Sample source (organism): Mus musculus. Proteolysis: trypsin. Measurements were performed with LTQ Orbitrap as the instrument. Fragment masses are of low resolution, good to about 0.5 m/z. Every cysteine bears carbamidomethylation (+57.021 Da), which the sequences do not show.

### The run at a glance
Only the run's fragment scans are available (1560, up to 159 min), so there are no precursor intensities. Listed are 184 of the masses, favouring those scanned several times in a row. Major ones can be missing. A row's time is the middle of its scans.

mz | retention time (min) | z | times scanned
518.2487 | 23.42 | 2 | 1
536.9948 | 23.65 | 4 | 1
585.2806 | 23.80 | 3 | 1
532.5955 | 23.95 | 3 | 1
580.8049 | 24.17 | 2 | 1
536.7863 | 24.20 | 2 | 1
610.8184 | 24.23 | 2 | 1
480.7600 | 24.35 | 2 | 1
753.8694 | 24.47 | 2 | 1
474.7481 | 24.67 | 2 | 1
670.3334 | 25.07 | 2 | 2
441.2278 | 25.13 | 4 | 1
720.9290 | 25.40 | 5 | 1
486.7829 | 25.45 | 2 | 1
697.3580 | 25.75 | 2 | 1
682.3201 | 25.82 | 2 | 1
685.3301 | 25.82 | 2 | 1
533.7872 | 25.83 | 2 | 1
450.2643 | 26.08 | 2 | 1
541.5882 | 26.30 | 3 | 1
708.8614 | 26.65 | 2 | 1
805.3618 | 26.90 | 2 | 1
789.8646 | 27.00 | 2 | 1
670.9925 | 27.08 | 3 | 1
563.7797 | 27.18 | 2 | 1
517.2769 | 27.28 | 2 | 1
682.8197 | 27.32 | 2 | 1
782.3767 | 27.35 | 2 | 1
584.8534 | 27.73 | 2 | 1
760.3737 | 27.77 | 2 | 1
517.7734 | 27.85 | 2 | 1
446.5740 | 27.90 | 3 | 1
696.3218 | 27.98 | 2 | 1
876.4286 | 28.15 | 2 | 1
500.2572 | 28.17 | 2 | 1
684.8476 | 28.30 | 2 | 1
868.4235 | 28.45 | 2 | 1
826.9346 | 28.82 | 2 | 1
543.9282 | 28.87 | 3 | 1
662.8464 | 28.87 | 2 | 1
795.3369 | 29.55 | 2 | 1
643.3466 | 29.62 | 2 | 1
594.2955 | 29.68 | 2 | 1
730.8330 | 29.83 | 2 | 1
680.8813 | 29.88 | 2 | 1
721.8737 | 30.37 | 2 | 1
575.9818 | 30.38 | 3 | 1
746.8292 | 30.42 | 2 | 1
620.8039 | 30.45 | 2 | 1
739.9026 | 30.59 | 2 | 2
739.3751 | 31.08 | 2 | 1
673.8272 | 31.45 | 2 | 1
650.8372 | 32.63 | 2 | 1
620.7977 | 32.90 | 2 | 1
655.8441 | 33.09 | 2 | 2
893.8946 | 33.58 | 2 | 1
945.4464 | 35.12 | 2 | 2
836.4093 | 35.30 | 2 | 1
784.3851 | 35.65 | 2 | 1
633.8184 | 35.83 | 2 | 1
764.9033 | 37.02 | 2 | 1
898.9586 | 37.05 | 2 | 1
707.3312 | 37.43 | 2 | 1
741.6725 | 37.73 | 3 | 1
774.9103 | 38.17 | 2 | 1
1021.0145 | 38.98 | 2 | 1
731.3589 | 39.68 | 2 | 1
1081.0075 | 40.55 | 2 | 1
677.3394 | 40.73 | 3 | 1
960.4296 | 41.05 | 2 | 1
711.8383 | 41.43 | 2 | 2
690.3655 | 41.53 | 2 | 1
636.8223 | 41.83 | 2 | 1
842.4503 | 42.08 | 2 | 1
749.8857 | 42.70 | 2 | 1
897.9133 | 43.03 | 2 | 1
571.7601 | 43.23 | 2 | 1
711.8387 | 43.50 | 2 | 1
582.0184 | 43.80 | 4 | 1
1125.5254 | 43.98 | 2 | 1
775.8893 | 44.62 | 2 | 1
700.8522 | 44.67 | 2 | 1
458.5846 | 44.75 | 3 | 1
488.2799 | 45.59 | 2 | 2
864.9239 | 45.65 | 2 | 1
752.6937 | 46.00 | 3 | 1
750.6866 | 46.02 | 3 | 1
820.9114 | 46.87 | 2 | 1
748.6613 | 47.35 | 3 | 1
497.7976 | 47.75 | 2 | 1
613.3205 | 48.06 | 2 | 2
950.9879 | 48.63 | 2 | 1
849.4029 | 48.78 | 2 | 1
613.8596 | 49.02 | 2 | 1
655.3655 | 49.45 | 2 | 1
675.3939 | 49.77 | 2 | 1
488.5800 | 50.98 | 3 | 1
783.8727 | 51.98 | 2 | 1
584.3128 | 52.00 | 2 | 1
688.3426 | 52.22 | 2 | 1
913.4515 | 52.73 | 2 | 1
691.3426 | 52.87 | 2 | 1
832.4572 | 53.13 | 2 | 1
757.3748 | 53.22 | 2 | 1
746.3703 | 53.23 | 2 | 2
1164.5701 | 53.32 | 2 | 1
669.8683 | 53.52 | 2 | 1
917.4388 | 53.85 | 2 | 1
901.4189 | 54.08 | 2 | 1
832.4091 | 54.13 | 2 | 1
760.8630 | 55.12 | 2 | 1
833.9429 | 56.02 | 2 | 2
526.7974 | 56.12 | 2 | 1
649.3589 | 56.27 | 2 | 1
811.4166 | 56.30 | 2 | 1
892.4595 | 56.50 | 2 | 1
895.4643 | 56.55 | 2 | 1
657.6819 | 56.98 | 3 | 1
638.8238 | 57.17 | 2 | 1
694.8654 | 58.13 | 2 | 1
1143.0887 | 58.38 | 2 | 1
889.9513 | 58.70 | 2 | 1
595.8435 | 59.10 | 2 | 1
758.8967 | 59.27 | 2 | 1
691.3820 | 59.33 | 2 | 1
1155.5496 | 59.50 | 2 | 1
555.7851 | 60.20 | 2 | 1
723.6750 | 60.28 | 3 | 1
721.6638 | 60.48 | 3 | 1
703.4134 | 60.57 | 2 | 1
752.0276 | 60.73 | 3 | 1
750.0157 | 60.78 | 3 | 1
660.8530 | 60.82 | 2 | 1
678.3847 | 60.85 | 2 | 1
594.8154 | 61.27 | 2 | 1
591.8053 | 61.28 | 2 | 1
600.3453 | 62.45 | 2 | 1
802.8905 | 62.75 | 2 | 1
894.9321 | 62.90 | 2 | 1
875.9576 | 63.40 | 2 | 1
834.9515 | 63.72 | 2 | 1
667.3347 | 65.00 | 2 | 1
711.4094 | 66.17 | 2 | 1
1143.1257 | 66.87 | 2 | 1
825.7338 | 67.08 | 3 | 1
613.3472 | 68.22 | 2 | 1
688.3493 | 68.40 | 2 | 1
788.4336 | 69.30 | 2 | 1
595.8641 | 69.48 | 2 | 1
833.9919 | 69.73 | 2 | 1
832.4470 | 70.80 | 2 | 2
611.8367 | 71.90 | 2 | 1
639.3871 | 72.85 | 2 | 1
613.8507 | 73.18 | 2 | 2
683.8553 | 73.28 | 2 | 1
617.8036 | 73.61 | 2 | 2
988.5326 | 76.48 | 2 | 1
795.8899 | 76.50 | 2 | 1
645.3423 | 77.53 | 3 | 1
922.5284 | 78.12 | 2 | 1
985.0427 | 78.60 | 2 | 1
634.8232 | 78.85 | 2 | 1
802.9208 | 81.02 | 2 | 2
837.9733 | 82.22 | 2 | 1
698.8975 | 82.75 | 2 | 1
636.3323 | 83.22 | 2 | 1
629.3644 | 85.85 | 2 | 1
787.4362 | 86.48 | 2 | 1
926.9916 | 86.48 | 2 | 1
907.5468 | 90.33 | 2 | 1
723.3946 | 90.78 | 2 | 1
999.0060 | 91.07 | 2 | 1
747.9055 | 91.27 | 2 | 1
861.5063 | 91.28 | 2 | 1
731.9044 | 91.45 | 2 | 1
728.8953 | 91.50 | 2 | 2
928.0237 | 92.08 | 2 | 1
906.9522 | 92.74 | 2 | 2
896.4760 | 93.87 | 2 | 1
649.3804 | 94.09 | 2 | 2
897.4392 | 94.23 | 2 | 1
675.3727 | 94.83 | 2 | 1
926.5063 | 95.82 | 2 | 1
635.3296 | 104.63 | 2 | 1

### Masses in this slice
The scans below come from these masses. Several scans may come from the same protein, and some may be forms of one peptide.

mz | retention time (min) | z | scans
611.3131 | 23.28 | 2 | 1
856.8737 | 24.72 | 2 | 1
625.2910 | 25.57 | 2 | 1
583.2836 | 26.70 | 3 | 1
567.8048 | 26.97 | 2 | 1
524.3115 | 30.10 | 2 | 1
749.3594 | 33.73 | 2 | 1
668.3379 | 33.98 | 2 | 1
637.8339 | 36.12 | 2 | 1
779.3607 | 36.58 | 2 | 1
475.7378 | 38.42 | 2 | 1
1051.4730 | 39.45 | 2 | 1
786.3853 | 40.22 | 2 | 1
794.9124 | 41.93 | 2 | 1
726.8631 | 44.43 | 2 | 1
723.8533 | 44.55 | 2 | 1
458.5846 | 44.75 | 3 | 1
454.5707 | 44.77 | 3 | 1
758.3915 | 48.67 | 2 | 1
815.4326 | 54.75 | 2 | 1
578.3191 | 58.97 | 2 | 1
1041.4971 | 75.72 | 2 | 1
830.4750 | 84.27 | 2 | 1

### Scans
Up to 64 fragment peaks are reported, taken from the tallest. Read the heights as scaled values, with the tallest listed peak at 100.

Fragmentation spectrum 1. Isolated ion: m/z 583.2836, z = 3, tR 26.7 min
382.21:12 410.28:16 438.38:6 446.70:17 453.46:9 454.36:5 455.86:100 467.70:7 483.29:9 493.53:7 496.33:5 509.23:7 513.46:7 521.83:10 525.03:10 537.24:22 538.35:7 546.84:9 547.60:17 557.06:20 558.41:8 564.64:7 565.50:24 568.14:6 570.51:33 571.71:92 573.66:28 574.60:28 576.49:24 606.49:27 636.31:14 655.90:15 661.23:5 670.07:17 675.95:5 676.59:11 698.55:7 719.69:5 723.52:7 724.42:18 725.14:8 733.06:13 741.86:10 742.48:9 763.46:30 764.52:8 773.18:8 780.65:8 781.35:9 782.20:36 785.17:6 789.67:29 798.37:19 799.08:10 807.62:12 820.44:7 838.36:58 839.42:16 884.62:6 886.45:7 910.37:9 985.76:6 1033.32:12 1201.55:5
Peptide: GQDHVVSDFSEHGSLK[+6.0201], probability 0.99
From: Delta-1-pyrroline-5-carboxylate synthase (Aldh18a1, Q9Z110)
Annotated peaks:
382.21	y7++
410.28	y4+
455.86	y8++
483.29	y13+++
509.23	a5+
513.46	y9++
521.83	y14+++
537.24	b5+
538.35	b5+ M+1
557.06	y10++
606.49	y11++
636.31	b6+
655.90	y12++
670.07	b12++
698.55	b13++
724.42	y13++
733.06	b14-H2O++
741.86	b14++
763.46	y7+
764.52	y7+ M+1
782.20	y14++
798.37	b15++
820.44	b8-H2O+
838.36	b8+
839.42	b8+ M+1
910.37	y8+
1201.55	b11+

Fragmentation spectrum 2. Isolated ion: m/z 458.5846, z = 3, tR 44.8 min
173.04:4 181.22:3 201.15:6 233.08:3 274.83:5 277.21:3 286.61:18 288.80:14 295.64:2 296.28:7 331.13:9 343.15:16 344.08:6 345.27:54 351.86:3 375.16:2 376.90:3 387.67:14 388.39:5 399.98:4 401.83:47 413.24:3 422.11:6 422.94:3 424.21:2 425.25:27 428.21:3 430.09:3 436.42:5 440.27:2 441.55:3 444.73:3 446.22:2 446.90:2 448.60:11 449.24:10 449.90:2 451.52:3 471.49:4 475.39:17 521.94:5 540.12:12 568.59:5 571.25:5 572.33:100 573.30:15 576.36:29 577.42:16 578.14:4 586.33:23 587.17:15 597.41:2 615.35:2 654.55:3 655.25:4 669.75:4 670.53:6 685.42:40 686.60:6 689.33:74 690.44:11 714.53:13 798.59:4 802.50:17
Peptide: R[+6.0201]HEFLIFEDR[+6.0201], probability 0.99
From: Uridine 5'-monophosphate synthase (Umps, P13439)
Annotated peaks:
181.22	y1+
286.61	y4++
288.80	b4++
296.28	y2+
343.15	y5++
345.27	b5++
401.83	b6++
425.25	y3+
475.39	b7++
540.12	b8++
572.33	y4+
573.30	y4+ M+1
576.36	b4+
685.42	y5+
686.60	y5+ M+1
689.33	b5+
690.44	b5+ M+1
798.59	y6+
802.50	b6+

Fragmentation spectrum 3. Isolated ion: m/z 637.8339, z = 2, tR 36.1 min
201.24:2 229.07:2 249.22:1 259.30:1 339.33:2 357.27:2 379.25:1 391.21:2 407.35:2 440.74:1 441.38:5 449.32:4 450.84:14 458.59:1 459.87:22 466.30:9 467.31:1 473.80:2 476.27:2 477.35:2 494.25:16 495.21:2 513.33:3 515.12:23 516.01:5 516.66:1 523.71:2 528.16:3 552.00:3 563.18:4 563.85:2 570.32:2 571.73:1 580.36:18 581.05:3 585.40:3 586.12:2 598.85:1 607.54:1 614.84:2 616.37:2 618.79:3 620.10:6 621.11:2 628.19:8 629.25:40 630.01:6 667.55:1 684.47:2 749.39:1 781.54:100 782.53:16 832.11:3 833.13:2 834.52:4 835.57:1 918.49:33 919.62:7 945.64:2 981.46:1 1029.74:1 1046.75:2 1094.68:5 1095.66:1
Peptide: DLQHPNEFIR[+6.0201], probability 0.99
From: Coatomer subunit beta (Copb1, Q9JIF7)
Annotated peaks:
201.24	a2+
391.21	y6++
441.38	y3+
450.84	y7-H2O++
459.87	y7++
466.30	a4+
476.27	b4-H2O+
494.25	b4+
495.21	b4+ M+1
515.12	y8-H2O++
570.32	y4+
580.36	y9++
629.25	prec-H2O++
684.47	y5+
781.54	y6+
782.53	y6+ M+1
834.52	b7+
835.57	b7+ M+1
918.49	y7+
919.62	y7+ M+1
1046.75	y8+
1094.68	b9+
1095.66	b9+ M+1

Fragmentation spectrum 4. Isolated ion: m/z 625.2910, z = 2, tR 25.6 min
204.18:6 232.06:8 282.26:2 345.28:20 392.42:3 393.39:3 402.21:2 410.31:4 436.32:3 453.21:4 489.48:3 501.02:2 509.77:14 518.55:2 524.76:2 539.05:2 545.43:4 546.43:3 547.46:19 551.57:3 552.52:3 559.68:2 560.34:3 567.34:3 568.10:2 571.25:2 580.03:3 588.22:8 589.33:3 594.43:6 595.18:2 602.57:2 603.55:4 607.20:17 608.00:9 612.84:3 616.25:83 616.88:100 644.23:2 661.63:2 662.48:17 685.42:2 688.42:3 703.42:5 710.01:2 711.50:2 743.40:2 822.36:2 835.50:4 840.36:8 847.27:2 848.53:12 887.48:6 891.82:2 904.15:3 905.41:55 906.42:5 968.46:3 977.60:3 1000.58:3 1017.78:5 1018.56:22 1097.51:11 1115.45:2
Peptide: CALGWDHQEK[+6.0201], probability 0.99
From: Src substrate cortactin (Cttn, Q60598)
Annotated peaks:
204.18	a2+
232.06	b2+
282.26	y2+
345.28	b3+
402.21	b4+
410.31	y3+
509.77	y8++
545.43	y9++
547.46	y4+
560.34	a5+
588.22	b5+
589.33	b5+ M+1
616.25	prec-H2O++
662.48	y5+
685.42	b6-H2O+
703.42	b6+
822.36	b7-H2O+
840.36	b7+
848.53	y6+
887.48	y7-H2O+
905.41	y7+
906.42	y7+ M+1
968.46	b8+
1000.58	y8-H2O+
1018.56	y8+
1097.51	b9+

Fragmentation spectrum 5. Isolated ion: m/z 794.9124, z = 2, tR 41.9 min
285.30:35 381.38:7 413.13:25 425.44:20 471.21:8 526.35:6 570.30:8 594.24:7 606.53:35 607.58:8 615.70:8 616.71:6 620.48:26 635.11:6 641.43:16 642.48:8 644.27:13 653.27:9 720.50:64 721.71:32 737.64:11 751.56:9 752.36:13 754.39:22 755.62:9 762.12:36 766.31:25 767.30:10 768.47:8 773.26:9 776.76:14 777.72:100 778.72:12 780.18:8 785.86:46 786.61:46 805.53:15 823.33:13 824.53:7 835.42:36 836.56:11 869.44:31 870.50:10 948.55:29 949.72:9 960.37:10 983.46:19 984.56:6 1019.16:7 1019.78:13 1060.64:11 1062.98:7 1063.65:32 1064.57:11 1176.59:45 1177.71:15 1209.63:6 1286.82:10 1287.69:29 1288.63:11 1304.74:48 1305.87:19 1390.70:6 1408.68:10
Peptide: LLEGLKM[+15.9949]M[+15.9949]DLEHK, probability 0.90
From: Chromodomain-helicase-DNA-binding protein 7 (Chd7, A2AJK6)
Annotated peaks:
413.13	y3+ or b4+
641.43	y5+
642.48	y5+ M+1
785.86	prec-H2O++
948.55	b8+
949.72	b8+ M+1
1063.65	y8+ or b9+
1176.59	y9+
1177.71	y9+ M+1
1287.69	b11-H2O+

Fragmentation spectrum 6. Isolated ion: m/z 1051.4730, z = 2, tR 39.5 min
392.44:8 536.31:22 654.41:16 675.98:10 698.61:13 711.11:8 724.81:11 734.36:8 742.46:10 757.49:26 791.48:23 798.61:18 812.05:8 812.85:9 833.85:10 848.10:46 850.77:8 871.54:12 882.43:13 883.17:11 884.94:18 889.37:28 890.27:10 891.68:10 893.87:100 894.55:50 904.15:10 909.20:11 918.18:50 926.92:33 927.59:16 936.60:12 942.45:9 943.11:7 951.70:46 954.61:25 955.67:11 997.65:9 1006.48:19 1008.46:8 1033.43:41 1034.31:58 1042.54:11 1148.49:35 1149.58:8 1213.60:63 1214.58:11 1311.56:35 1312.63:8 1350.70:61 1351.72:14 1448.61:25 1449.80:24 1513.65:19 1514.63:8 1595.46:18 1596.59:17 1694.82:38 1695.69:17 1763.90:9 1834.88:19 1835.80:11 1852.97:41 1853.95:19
Peptide: AEDSGEYHCVYHFVSAPK[+6.0201], probability 0.99
From: Neuroplastin (Nptn, P97300)
Annotated peaks:
654.41	y6+
675.98	y11++
724.81	b12++
734.36	b7-H2O+
757.49	y12++
791.48	y7+
798.61	b13++
848.10	b14++
884.94	y15-H2O++
889.37	b8+
890.27	b8+ M+1
893.87	y15++
926.92	b16++
936.60	y8-H2O+
942.45	y16-H2O++
951.70	y16++
954.61	y8+
955.67	y8+ M+1
1042.54	prec-H2O++
1148.49	b10+
1149.58	b10+ M+1
1213.60	y10+
1214.58	y10+ M+1
1311.56	b11+
1312.63	b11+ M+1
1350.70	y11+
1351.72	y11+ M+1
1448.61	b12+
1449.80	b12+ M+1
1513.65	y12+
1514.63	y12+ M+1
1694.82	b14+
1695.69	b14+ M+1
1834.88	b16-H2O+
1835.80	b16-H2O+ M+1
1852.97	b16+
1853.95	b16+ M+1

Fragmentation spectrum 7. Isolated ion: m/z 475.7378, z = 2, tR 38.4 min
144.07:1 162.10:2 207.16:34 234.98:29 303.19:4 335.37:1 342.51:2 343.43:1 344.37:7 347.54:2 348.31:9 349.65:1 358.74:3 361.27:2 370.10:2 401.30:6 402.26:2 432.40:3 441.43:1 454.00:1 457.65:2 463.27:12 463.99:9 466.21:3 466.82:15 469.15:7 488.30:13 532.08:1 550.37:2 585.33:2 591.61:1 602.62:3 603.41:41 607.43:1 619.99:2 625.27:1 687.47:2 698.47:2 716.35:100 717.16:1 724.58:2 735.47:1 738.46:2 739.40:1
Peptide: SFLDSGYR[+6.0201], probability 0.99
From: Vinculin (Vcl, Q64727)
Annotated peaks:
207.16	a2+
234.98	b2+
344.37	y2+
348.31	b3+
358.74	y6++
401.30	y3+
402.26	y3+ M+1
432.40	y7++
463.27	b4+
466.82	prec-H2O++
488.30	y4+
550.37	b5+
603.41	y5+
698.47	y6-H2O+
716.35	y6+
717.16	y6+ M+1

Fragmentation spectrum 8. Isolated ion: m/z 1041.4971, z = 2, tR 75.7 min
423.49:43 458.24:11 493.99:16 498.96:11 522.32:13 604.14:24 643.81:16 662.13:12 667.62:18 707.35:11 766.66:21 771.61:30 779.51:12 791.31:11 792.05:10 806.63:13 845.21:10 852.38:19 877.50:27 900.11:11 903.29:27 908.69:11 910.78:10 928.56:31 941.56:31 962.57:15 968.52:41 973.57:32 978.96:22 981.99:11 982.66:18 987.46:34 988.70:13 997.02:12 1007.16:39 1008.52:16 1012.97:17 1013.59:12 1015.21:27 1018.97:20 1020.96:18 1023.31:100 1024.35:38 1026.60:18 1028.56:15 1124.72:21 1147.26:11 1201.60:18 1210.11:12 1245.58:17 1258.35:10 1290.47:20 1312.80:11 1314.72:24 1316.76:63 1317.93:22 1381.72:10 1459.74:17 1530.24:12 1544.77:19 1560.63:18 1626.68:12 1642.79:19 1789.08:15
Peptide: NFLYDIAGCSGNFTVQNR[+6.0201], probability 0.99
From: GMP synthase [glutamine-hydrolyzing] (Gmps, Q3THK7)
Annotated peaks:
423.49	y3+
522.32	y4+
766.66	b6+
877.50	b8-NH3+
941.56	y8+
1028.56	y9+
1124.72	b10-NH3+
1245.58	y11+
1312.80	b12+
1316.76	y12+
1317.93	y12+ M+1
1459.74	b13+
1544.77	y14+
1560.63	b14+
1642.79	b15-NH3+

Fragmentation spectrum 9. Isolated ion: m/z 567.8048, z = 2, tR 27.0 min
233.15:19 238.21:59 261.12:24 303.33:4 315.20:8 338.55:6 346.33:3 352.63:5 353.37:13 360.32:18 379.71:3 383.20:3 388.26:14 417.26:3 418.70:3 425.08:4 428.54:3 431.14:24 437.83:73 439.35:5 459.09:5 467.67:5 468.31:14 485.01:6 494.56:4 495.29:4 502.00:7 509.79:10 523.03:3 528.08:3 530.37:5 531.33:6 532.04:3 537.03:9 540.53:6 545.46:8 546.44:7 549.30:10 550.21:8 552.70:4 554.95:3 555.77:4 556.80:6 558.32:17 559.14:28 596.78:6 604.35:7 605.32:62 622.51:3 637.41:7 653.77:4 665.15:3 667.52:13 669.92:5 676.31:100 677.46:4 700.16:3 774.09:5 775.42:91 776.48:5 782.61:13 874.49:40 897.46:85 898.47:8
Peptide: FLVVAHDDGR[+6.0201], probability 0.99
From: Fascin (Fscn1, Q61553)
Annotated peaks:
233.15	a2+
238.21	y2+
261.12	b2+
353.37	y3+
360.32	b3+
388.26	y7++
437.83	y8++
468.31	y4+
530.37	b5+
559.14	prec-H2O++
605.32	y5+
667.52	b6+
676.31	y6+
677.46	y6+ M+1
775.42	y7+
776.48	y7+ M+1
782.61	b7+
874.49	y8+
897.46	b8+
898.47	b8+ M+1

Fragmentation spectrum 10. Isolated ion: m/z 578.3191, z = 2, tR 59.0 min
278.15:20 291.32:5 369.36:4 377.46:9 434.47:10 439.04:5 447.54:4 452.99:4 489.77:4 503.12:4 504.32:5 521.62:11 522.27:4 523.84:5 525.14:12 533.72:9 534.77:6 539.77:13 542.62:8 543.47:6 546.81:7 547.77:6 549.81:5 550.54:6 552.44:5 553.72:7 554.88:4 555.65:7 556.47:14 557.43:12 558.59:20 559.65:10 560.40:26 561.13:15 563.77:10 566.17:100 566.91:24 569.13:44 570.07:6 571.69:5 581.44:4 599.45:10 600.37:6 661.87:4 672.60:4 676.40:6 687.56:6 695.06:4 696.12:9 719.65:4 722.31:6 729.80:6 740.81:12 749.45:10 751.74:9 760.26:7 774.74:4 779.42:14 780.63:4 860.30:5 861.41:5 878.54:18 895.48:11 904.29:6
Peptide: LFDQAFGVPR[+6.0201], probability 0.99
From: Heat shock protein beta-1 (Hspb1, P14602)
Annotated peaks:
278.15	y2+
377.46	y3+
434.47	y4+
504.32	b4+
569.13	prec-H2O++
581.44	y5+
722.31	b6+
779.42	b7+
878.54	b8+
895.48	y8+

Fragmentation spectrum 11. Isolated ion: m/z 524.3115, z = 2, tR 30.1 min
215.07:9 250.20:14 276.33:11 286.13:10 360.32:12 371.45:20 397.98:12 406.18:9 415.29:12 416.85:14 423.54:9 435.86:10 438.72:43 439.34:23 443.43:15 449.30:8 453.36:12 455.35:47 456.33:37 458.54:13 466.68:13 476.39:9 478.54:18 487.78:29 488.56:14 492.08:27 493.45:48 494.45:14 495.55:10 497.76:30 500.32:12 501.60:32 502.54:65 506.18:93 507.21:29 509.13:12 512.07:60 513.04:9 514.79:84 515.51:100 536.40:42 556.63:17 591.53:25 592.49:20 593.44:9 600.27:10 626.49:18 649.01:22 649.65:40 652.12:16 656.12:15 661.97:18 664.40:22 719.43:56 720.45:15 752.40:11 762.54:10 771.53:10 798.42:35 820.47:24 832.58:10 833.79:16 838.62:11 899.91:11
Peptide: VDALLSAQPK[+6.0201], probability 0.99
From: UDP-glucose:glycoprotein glucosyltransferase 1 (Uggt1, Q6P5E4)
Annotated peaks:
215.07	b2+
250.20	y2+
286.13	b3+
360.32	y3-H2O+
449.30	y4+
512.07	b5+
513.04	b5+ M+1
515.51	prec-H2O++
536.40	y5+
649.65	y6+
762.54	y7+
798.42	b8+

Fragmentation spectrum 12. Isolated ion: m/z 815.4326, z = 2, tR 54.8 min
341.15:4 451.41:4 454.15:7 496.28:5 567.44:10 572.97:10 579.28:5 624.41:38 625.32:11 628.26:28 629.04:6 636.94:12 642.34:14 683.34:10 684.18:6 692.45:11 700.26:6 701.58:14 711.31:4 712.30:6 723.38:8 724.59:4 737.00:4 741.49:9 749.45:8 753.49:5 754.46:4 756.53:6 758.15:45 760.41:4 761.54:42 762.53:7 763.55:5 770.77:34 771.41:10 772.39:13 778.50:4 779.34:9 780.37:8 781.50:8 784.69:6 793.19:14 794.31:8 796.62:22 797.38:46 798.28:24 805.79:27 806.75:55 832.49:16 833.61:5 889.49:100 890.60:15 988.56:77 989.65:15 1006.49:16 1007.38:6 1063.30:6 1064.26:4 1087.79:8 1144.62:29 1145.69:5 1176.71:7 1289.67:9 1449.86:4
Peptide: DLEQGVVGAHGLLCR[+6.0201], probability 0.90
From: Glyoxylate reductase/hydroxypyruvate reductase (Grhpr, Q91Z53)
Annotated peaks:
341.15	y2+
454.15	y3+
567.44	y4+
572.97	y11++
624.41	y5+
636.94	y12++
642.34	b6+
692.45	y13-H2O++
701.58	y13++
723.38	b7-H2O+
741.49	b7+
758.15	y14++
761.54	y6+
762.53	y6+ M+1
806.75	prec-H2O++
832.49	y7+
833.61	y7+ M+1
889.49	y8+
890.60	y8+ M+1
988.56	y9+
989.65	y9+ M+1
1006.49	b10+
1007.38	b10+ M+1
1087.79	y10+
1144.62	y11+
1145.69	y11+ M+1
1176.71	b12+
1289.67	b13+
1449.86	b14+

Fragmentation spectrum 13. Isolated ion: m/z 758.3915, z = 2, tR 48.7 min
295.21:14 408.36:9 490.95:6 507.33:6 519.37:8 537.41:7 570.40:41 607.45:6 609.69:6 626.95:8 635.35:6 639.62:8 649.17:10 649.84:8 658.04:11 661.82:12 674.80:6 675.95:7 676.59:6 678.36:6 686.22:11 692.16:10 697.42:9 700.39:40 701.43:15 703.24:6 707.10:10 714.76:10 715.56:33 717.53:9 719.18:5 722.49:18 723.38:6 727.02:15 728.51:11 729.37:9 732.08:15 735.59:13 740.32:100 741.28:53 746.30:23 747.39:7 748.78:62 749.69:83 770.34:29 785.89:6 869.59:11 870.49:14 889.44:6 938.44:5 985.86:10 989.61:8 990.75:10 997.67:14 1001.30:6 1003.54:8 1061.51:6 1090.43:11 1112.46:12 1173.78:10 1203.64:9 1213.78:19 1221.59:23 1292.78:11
Peptide: NSTTDQVYQAIAAK[+6.0201], probability 0.99
From: Sorting nexin-27 (Snx27, Q3UHD6)
Annotated peaks:
295.21	y3+
408.36	y4+
519.37	b5+
607.45	y6+
658.04	y12++
746.30	b7+
747.39	b7+ M+1
749.69	prec-H2O++
770.34	y7+
869.59	y8+
997.67	y9+
1090.43	b10-H2O+
1112.46	y10+
1203.64	b11-H2O+
1213.78	y11+
1221.59	b11+
1292.78	b12+

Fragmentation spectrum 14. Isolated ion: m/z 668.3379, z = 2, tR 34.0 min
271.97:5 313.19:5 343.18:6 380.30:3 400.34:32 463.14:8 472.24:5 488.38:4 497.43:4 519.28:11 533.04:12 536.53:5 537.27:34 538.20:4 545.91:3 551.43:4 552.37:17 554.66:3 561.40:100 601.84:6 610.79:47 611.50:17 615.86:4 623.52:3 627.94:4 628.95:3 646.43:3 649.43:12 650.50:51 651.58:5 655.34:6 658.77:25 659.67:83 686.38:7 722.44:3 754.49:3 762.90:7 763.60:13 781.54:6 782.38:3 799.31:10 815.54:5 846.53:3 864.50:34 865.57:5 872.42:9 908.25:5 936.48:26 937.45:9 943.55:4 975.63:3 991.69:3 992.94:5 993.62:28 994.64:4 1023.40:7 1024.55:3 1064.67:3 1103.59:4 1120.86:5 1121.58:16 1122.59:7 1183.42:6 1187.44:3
Peptide: DVGAETLLHSCK[+6.0201], probability 0.99
From: Cytosolic non-specific dipeptidase (Cndp2, Q9D1A2)
Annotated peaks:
313.19	y2+
343.18	b4+
400.34	y3+
472.24	b5+
497.43	y8++
519.28	y4-H2O+
533.04	y9++
537.27	y4+
538.20	y4+ M+1
552.37	y10-H2O++
561.40	y10++
610.79	y11++
650.50	y5+
651.58	y5+ M+1
659.67	prec-H2O++
686.38	b7+
763.60	y6+
781.54	b8-H2O+
782.38	b8-H2O+ M+1
799.31	b8+
846.53	y7-H2O+
864.50	y7+
865.57	y7+ M+1
936.48	b9+
937.45	b9+ M+1
975.63	y8-H2O+
993.62	y8+
994.64	y8+ M+1
1023.40	b10+
1024.55	b10+ M+1
1064.67	y9+
1103.59	y10-H2O+
1121.58	y10+
1122.59	y10+ M+1

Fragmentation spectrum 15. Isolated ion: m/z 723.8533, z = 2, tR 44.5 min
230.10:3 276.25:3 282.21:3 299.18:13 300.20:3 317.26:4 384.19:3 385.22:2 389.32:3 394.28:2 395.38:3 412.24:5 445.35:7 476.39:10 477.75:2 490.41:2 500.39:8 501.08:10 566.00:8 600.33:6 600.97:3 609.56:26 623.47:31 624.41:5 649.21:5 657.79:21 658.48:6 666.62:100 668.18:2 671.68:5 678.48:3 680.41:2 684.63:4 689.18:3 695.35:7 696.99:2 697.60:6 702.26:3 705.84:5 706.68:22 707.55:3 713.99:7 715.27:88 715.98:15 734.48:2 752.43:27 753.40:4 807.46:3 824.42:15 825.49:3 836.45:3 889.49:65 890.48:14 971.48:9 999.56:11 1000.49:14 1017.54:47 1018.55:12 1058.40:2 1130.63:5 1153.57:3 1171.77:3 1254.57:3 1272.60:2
Peptide: DNSIQHEFSLTR, probability 0.99
From: Thy-1 membrane glycoprotein (Thy1, P01831)
Annotated peaks:
230.10	b2+
276.25	y2+
299.18	b3-H2O+
317.26	b3+
389.32	y3+
412.24	b4-H2O+
445.35	y7++
476.39	y4+
500.39	y8-H2O++
566.00	y9++
609.56	y10++
623.47	y5+
624.41	y5+ M+1
666.62	y11++
695.35	b6+
715.27	prec-H2O++
734.48	y6-H2O+
752.43	y6+
753.40	y6+ M+1
807.46	b7-NH3+
824.42	b7+
825.49	b7+ M+1
889.49	y7+
890.48	y7+ M+1
971.48	b8+
999.56	y8-H2O+
1000.49	y8-NH3+
1017.54	y8+
1018.55	y8+ M+1
1058.40	b9+
1130.63	y9+
1153.57	b10-H2O+
1254.57	b11-H2O+
1272.60	b11+

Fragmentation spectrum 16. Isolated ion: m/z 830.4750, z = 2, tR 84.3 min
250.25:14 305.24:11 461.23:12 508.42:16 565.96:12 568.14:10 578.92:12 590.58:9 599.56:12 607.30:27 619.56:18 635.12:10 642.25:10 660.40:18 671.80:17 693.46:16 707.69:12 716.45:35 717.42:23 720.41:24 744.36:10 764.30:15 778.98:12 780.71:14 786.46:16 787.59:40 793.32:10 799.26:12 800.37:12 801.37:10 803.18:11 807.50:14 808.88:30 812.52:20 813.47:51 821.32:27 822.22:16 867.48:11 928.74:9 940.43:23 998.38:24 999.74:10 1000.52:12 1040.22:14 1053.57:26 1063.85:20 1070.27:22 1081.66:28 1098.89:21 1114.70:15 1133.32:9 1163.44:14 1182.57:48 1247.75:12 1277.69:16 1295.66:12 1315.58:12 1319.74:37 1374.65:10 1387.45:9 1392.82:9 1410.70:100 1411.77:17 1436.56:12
Peptide: NIIHELFLTTLDPK[+6.0201], probability 0.99
From: Acyl-coenzyme A thioesterase 9, mitochondrial (Acot9, Q9R0X4)
Annotated peaks:
250.25	y2+
461.23	b4-NH3+ or y4-NH3+
607.30	b5+
660.40	y11++
720.41	b6+
793.32	y7+
821.32	prec-H2O++
867.48	b7+
940.43	y8+
1053.57	y9+
1081.66	b9+
1182.57	y10+
1277.69	b11-H2O+
1295.66	b11+
1319.74	y11+
1410.70	b12+
1411.77	b12+ M+1

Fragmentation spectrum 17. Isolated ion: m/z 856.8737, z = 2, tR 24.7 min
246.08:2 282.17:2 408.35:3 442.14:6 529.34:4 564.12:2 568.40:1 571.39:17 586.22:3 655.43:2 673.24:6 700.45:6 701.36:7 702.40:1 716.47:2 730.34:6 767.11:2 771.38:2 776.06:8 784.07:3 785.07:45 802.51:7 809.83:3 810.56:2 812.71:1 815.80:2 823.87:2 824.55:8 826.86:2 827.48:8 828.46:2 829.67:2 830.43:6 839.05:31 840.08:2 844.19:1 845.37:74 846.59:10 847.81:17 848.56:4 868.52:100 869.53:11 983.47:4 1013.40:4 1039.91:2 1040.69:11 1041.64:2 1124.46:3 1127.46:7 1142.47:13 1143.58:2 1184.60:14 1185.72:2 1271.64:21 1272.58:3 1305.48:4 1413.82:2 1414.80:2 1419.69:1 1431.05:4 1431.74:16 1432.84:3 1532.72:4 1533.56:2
Peptide: GSHCSGSGDPAEYNLR[+6.0201], probability 0.99
From: Prelamin-A/C (Lmna, P48678)
Annotated peaks:
282.17	b3+
408.35	y3+
442.14	b4+
529.34	b5+
571.39	y4+
586.22	b6+
673.24	b7+
700.45	y5+
730.34	b8+
785.07	y14++
845.37	b9+
847.81	prec-H2O++
868.52	y7+
869.53	y7+ M+1
983.47	y8+
1013.40	b11+
1040.69	y9+
1041.64	y9+ M+1
1124.46	b12-H2O+
1127.46	y10+
1142.47	b12+
1143.58	b12+ M+1
1184.60	y11+
1185.72	y11+ M+1
1271.64	y12+
1272.58	y12+ M+1
1305.48	b13+
1431.74	y13+
1432.84	y13+ M+1
1532.72	b15+
1533.56	b15+ M+1

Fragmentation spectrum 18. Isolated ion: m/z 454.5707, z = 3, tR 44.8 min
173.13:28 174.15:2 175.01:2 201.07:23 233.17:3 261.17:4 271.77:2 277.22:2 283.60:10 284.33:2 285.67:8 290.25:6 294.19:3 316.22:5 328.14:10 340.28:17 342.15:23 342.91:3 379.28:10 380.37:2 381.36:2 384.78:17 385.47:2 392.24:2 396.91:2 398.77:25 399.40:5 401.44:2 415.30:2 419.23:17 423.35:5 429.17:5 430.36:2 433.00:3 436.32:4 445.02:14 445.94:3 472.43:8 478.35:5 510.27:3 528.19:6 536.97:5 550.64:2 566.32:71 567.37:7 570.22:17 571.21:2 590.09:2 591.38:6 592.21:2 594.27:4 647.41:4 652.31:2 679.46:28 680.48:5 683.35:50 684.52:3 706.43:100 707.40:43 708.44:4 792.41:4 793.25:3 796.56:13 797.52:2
Peptide: RHEFLIFEDR, probability 0.99
From: Uridine 5'-monophosphate synthase (Umps, P13439)
Annotated peaks:
283.60	y4++
285.67	b4++
290.25	y2+
294.19	b2+
340.28	y5++
342.15	b5++
398.77	b6++
419.23	y3+
423.35	b3+
472.43	b7++
536.97	b8++
566.32	y4+
567.37	y4+ M+1
570.22	b4+
571.21	b4+ M+1
679.46	y5+
680.48	y5+ M+1
683.35	b5+
684.52	b5+ M+1
792.41	y6+
796.56	b6+
797.52	b6+ M+1

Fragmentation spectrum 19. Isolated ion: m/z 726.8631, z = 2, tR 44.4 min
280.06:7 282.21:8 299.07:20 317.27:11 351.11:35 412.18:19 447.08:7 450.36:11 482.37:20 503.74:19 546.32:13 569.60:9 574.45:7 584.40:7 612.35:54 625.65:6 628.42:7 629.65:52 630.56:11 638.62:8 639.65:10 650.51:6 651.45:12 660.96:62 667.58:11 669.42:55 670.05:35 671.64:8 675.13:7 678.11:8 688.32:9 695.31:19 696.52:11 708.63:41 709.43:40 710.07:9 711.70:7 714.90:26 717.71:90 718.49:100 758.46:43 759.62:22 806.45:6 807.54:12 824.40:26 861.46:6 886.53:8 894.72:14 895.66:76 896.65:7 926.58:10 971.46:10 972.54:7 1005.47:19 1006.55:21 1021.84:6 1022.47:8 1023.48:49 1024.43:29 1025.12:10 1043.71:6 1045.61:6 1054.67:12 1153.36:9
Against scan 15, the neutral mass is about 6.02 Da heavier. Shared peaks include that scan's b3+, b6+, b7+ and b8+. Moved by the same mass: that scan's y2+ to 282.21, y4+ to 482.37, y6+ to 758.46, y7+ to 895.66, y8+ to 1023.48.
Peptide: DNSIQHEFSLTR[+6.0201], probability 0.99
From: Thy-1 membrane glycoprotein (Thy1, P01831)
Annotated peaks:
282.21	y2+
299.07	b3-H2O+
317.27	b3+
412.18	b4-H2O+
482.37	y4+
612.35	y10++ or y5-NH3+
669.42	y11++
695.31	b6+
717.71	prec-H2O++
758.46	y6+
759.62	y6+ M+1
806.45	b7-H2O+
824.40	b7+
895.66	y7+
896.65	y7+ M+1
971.46	b8+
972.54	b8+ M+1
1006.55	y8-NH3+
1023.48	y8+
1024.43	y8+ M+1

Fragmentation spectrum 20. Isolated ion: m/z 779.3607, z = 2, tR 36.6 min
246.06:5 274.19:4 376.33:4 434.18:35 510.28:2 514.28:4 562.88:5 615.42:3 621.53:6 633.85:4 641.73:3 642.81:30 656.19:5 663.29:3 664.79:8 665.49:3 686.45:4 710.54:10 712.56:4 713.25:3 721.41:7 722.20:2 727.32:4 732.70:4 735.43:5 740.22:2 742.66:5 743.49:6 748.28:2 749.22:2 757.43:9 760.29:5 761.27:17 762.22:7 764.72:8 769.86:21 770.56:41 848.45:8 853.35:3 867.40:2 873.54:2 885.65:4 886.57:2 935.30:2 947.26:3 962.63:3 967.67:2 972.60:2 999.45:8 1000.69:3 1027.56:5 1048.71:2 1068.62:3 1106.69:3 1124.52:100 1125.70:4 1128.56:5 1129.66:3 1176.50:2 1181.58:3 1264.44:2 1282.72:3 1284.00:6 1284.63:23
Peptide: CICPPGYSLQNDK[+6.0201], probability 0.99
From: Fibrillin-1 (Fbn1, Q61554)
Annotated peaks:
246.06	a2+
274.19	b2+
434.18	b3+
510.28	y4+
562.88	y10++
642.81	y11++
710.54	y6+
770.56	prec-H2O++
848.45	b7+
873.54	y7+
1027.56	y9+
1124.52	y10+
1125.70	y10+ M+1
1176.50	b10+
1284.63	y11+

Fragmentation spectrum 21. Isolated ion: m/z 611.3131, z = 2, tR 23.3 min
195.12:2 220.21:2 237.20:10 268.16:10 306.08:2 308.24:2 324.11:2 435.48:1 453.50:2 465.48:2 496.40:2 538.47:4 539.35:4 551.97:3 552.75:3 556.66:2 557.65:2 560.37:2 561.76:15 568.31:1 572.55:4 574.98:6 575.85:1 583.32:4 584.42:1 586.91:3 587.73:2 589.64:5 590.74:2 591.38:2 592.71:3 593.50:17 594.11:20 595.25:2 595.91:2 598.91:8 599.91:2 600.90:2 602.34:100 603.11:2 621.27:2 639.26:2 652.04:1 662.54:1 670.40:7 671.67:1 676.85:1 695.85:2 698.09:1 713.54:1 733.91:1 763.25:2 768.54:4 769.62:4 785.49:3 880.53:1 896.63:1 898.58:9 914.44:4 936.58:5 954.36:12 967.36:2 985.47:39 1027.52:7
Peptide: VHSEVSSLDSR[+6.0201], probability 0.99
From: Acyl-coenzyme A thioesterase 9, mitochondrial (Acot9, Q9R0X4)
Annotated peaks:
237.20	b2+
268.16	y2+
324.11	b3+
561.76	y10++
583.32	y5+
584.42	y5+ M+1
602.34	prec-H2O++
670.40	y6+
769.62	y7+
898.58	y8+
936.58	b9-H2O+
954.36	b9+
967.36	y9-H2O+
985.47	y9+

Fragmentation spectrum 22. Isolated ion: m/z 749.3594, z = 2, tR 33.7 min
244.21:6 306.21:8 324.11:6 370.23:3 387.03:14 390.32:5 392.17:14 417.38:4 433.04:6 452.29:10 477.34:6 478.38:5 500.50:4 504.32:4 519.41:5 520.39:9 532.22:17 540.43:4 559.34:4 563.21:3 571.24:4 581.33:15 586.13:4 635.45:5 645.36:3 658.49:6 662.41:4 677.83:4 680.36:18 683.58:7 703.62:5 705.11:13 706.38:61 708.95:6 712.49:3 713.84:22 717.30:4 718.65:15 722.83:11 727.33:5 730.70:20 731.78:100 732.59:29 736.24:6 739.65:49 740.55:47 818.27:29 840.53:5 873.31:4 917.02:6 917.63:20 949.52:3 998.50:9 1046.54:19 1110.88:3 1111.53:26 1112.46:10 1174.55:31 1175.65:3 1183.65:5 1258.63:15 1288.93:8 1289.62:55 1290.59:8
Peptide: AHDGAEVCSAIFSK[+6.0201], probability 0.99
From: Cleavage stimulation factor subunit 1 (Cstf1, Q99LC2)
Annotated peaks:
306.21	b3-H2O+
324.11	b3+
370.23	y3-NH3+
387.03	y3+
452.29	b5+
500.50	y4+
559.34	y10++
563.21	b6-H2O+
571.24	y5+
581.33	b6+
645.36	y12++
658.49	y6+
662.41	b7-H2O+
680.36	b7+
705.11	y13-H2O++
713.84	y13++
818.27	y7+
840.53	b8+
917.63	y8+
998.50	b10+
1046.54	y9+
1111.53	b11+
1112.46	b11+ M+1
1174.55	y11+
1175.65	y11+ M+1
1258.63	b12+
1289.62	y12+
1290.59	y12+ M+1

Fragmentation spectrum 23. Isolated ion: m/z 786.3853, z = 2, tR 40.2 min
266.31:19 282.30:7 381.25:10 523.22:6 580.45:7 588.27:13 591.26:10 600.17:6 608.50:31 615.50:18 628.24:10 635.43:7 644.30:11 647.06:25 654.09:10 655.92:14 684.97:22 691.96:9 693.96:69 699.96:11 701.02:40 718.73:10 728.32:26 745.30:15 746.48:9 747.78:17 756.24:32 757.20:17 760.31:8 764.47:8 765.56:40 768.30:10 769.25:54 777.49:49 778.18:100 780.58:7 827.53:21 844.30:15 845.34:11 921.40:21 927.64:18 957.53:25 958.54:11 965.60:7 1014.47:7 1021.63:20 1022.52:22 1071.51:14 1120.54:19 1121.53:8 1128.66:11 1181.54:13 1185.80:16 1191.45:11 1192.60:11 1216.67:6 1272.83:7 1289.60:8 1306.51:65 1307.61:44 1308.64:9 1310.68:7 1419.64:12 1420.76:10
Peptide: FNECGHVLYADIK[+6.0201], probability 0.99
From: Heterogeneous nuclear ribonucleoprotein M (Hnrnpm, Q9D0E1)
Annotated peaks:
266.31	y2+
381.25	y3+
523.22	a4+
580.45	a5+
591.26	b5-NH3+
608.50	b5+
615.50	y5+
654.09	b11++
655.92	y11++
728.32	b6-NH3+ or y6+
745.30	b6+
746.48	b6+ M+1
777.49	prec-H2O++
827.53	y7+
844.30	b7+
845.34	b7+ M+1
957.53	b8+
958.54	b8+ M+1
1021.63	y9+
1120.54	b9+
1121.53	b9+ M+1
1181.54	y10+
1191.45	b10+
1289.60	b11-NH3+
1306.51	b11+
1307.61	b11+ M+1
1310.68	y11+
1419.64	b12+
1420.76	b12+ M+1

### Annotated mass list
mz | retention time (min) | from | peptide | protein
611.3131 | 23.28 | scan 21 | VHSEVSSLDSR[+6.0201] | Acot9
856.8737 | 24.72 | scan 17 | GSHCSGSGDPAEYNLR[+6.0201] | Lmna
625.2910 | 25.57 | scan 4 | CALGWDHQEK[+6.0201] | Cttn
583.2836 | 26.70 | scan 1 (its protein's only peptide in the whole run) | GQDHVVSDFSEHGSLK[+6.0201] | Aldh18a1 (rests on one peptide)
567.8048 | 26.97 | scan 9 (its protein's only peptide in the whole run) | FLVVAHDDGR[+6.0201] | Fscn1 (rests on one peptide)
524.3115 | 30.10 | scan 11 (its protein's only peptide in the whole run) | VDALLSAQPK[+6.0201] | Uggt1 (rests on one peptide)
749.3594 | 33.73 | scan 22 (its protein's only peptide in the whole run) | AHDGAEVCSAIFSK[+6.0201] | Cstf1 (rests on one peptide)
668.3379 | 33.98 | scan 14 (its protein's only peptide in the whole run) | DVGAETLLHSCK[+6.0201] | Cndp2 (rests on one peptide)
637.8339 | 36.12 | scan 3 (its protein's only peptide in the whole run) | DLQHPNEFIR[+6.0201] | Copb1 (rests on one peptide)
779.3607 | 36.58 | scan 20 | CICPPGYSLQNDK[+6.0201] | Fbn1
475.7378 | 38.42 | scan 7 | SFLDSGYR[+6.0201] | Vcl
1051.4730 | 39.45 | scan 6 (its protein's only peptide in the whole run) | AEDSGEYHCVYHFVSAPK[+6.0201] | Nptn (rests on one peptide)
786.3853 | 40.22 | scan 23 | FNECGHVLYADIK[+6.0201] | Hnrnpm
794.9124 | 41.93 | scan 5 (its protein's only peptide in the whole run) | LLEGLKM[+15.9949]M[+15.9949]DLEHK | Chd7 (rests on one peptide)
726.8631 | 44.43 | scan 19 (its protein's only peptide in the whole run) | DNSIQHEFSLTR[+6.0201] | Thy1 (rests on one peptide)
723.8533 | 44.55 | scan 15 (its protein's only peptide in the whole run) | DNSIQHEFSLTR | Thy1 (rests on one peptide)
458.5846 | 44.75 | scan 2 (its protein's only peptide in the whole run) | R[+6.0201]HEFLIFEDR[+6.0201] | Umps (rests on one peptide)
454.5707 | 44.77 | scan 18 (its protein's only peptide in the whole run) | RHEFLIFEDR | Umps (rests on one peptide)
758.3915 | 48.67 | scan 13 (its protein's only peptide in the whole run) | NSTTDQVYQAIAAK[+6.0201] | Snx27 (rests on one peptide)
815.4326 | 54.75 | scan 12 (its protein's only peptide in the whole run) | DLEQGVVGAHGLLCR[+6.0201] | Grhpr (rests on one peptide)
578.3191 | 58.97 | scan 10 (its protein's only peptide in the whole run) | LFDQAFGVPR[+6.0201] | Hspb1 (rests on one peptide)
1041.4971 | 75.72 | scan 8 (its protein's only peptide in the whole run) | NFLYDIAGCSGNFTVQNR[+6.0201] | Gmps (rests on one peptide)
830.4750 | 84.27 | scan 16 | NIIHELFLTTLDPK[+6.0201] | Acot9

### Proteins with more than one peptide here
- Scans 16 and 21: 2 peptides of Acyl-coenzyme A thioesterase 9, mitochondrial (Acot9, Q9R0X4). These scans cover residues 259-272 and 373-383 of its 439 residues.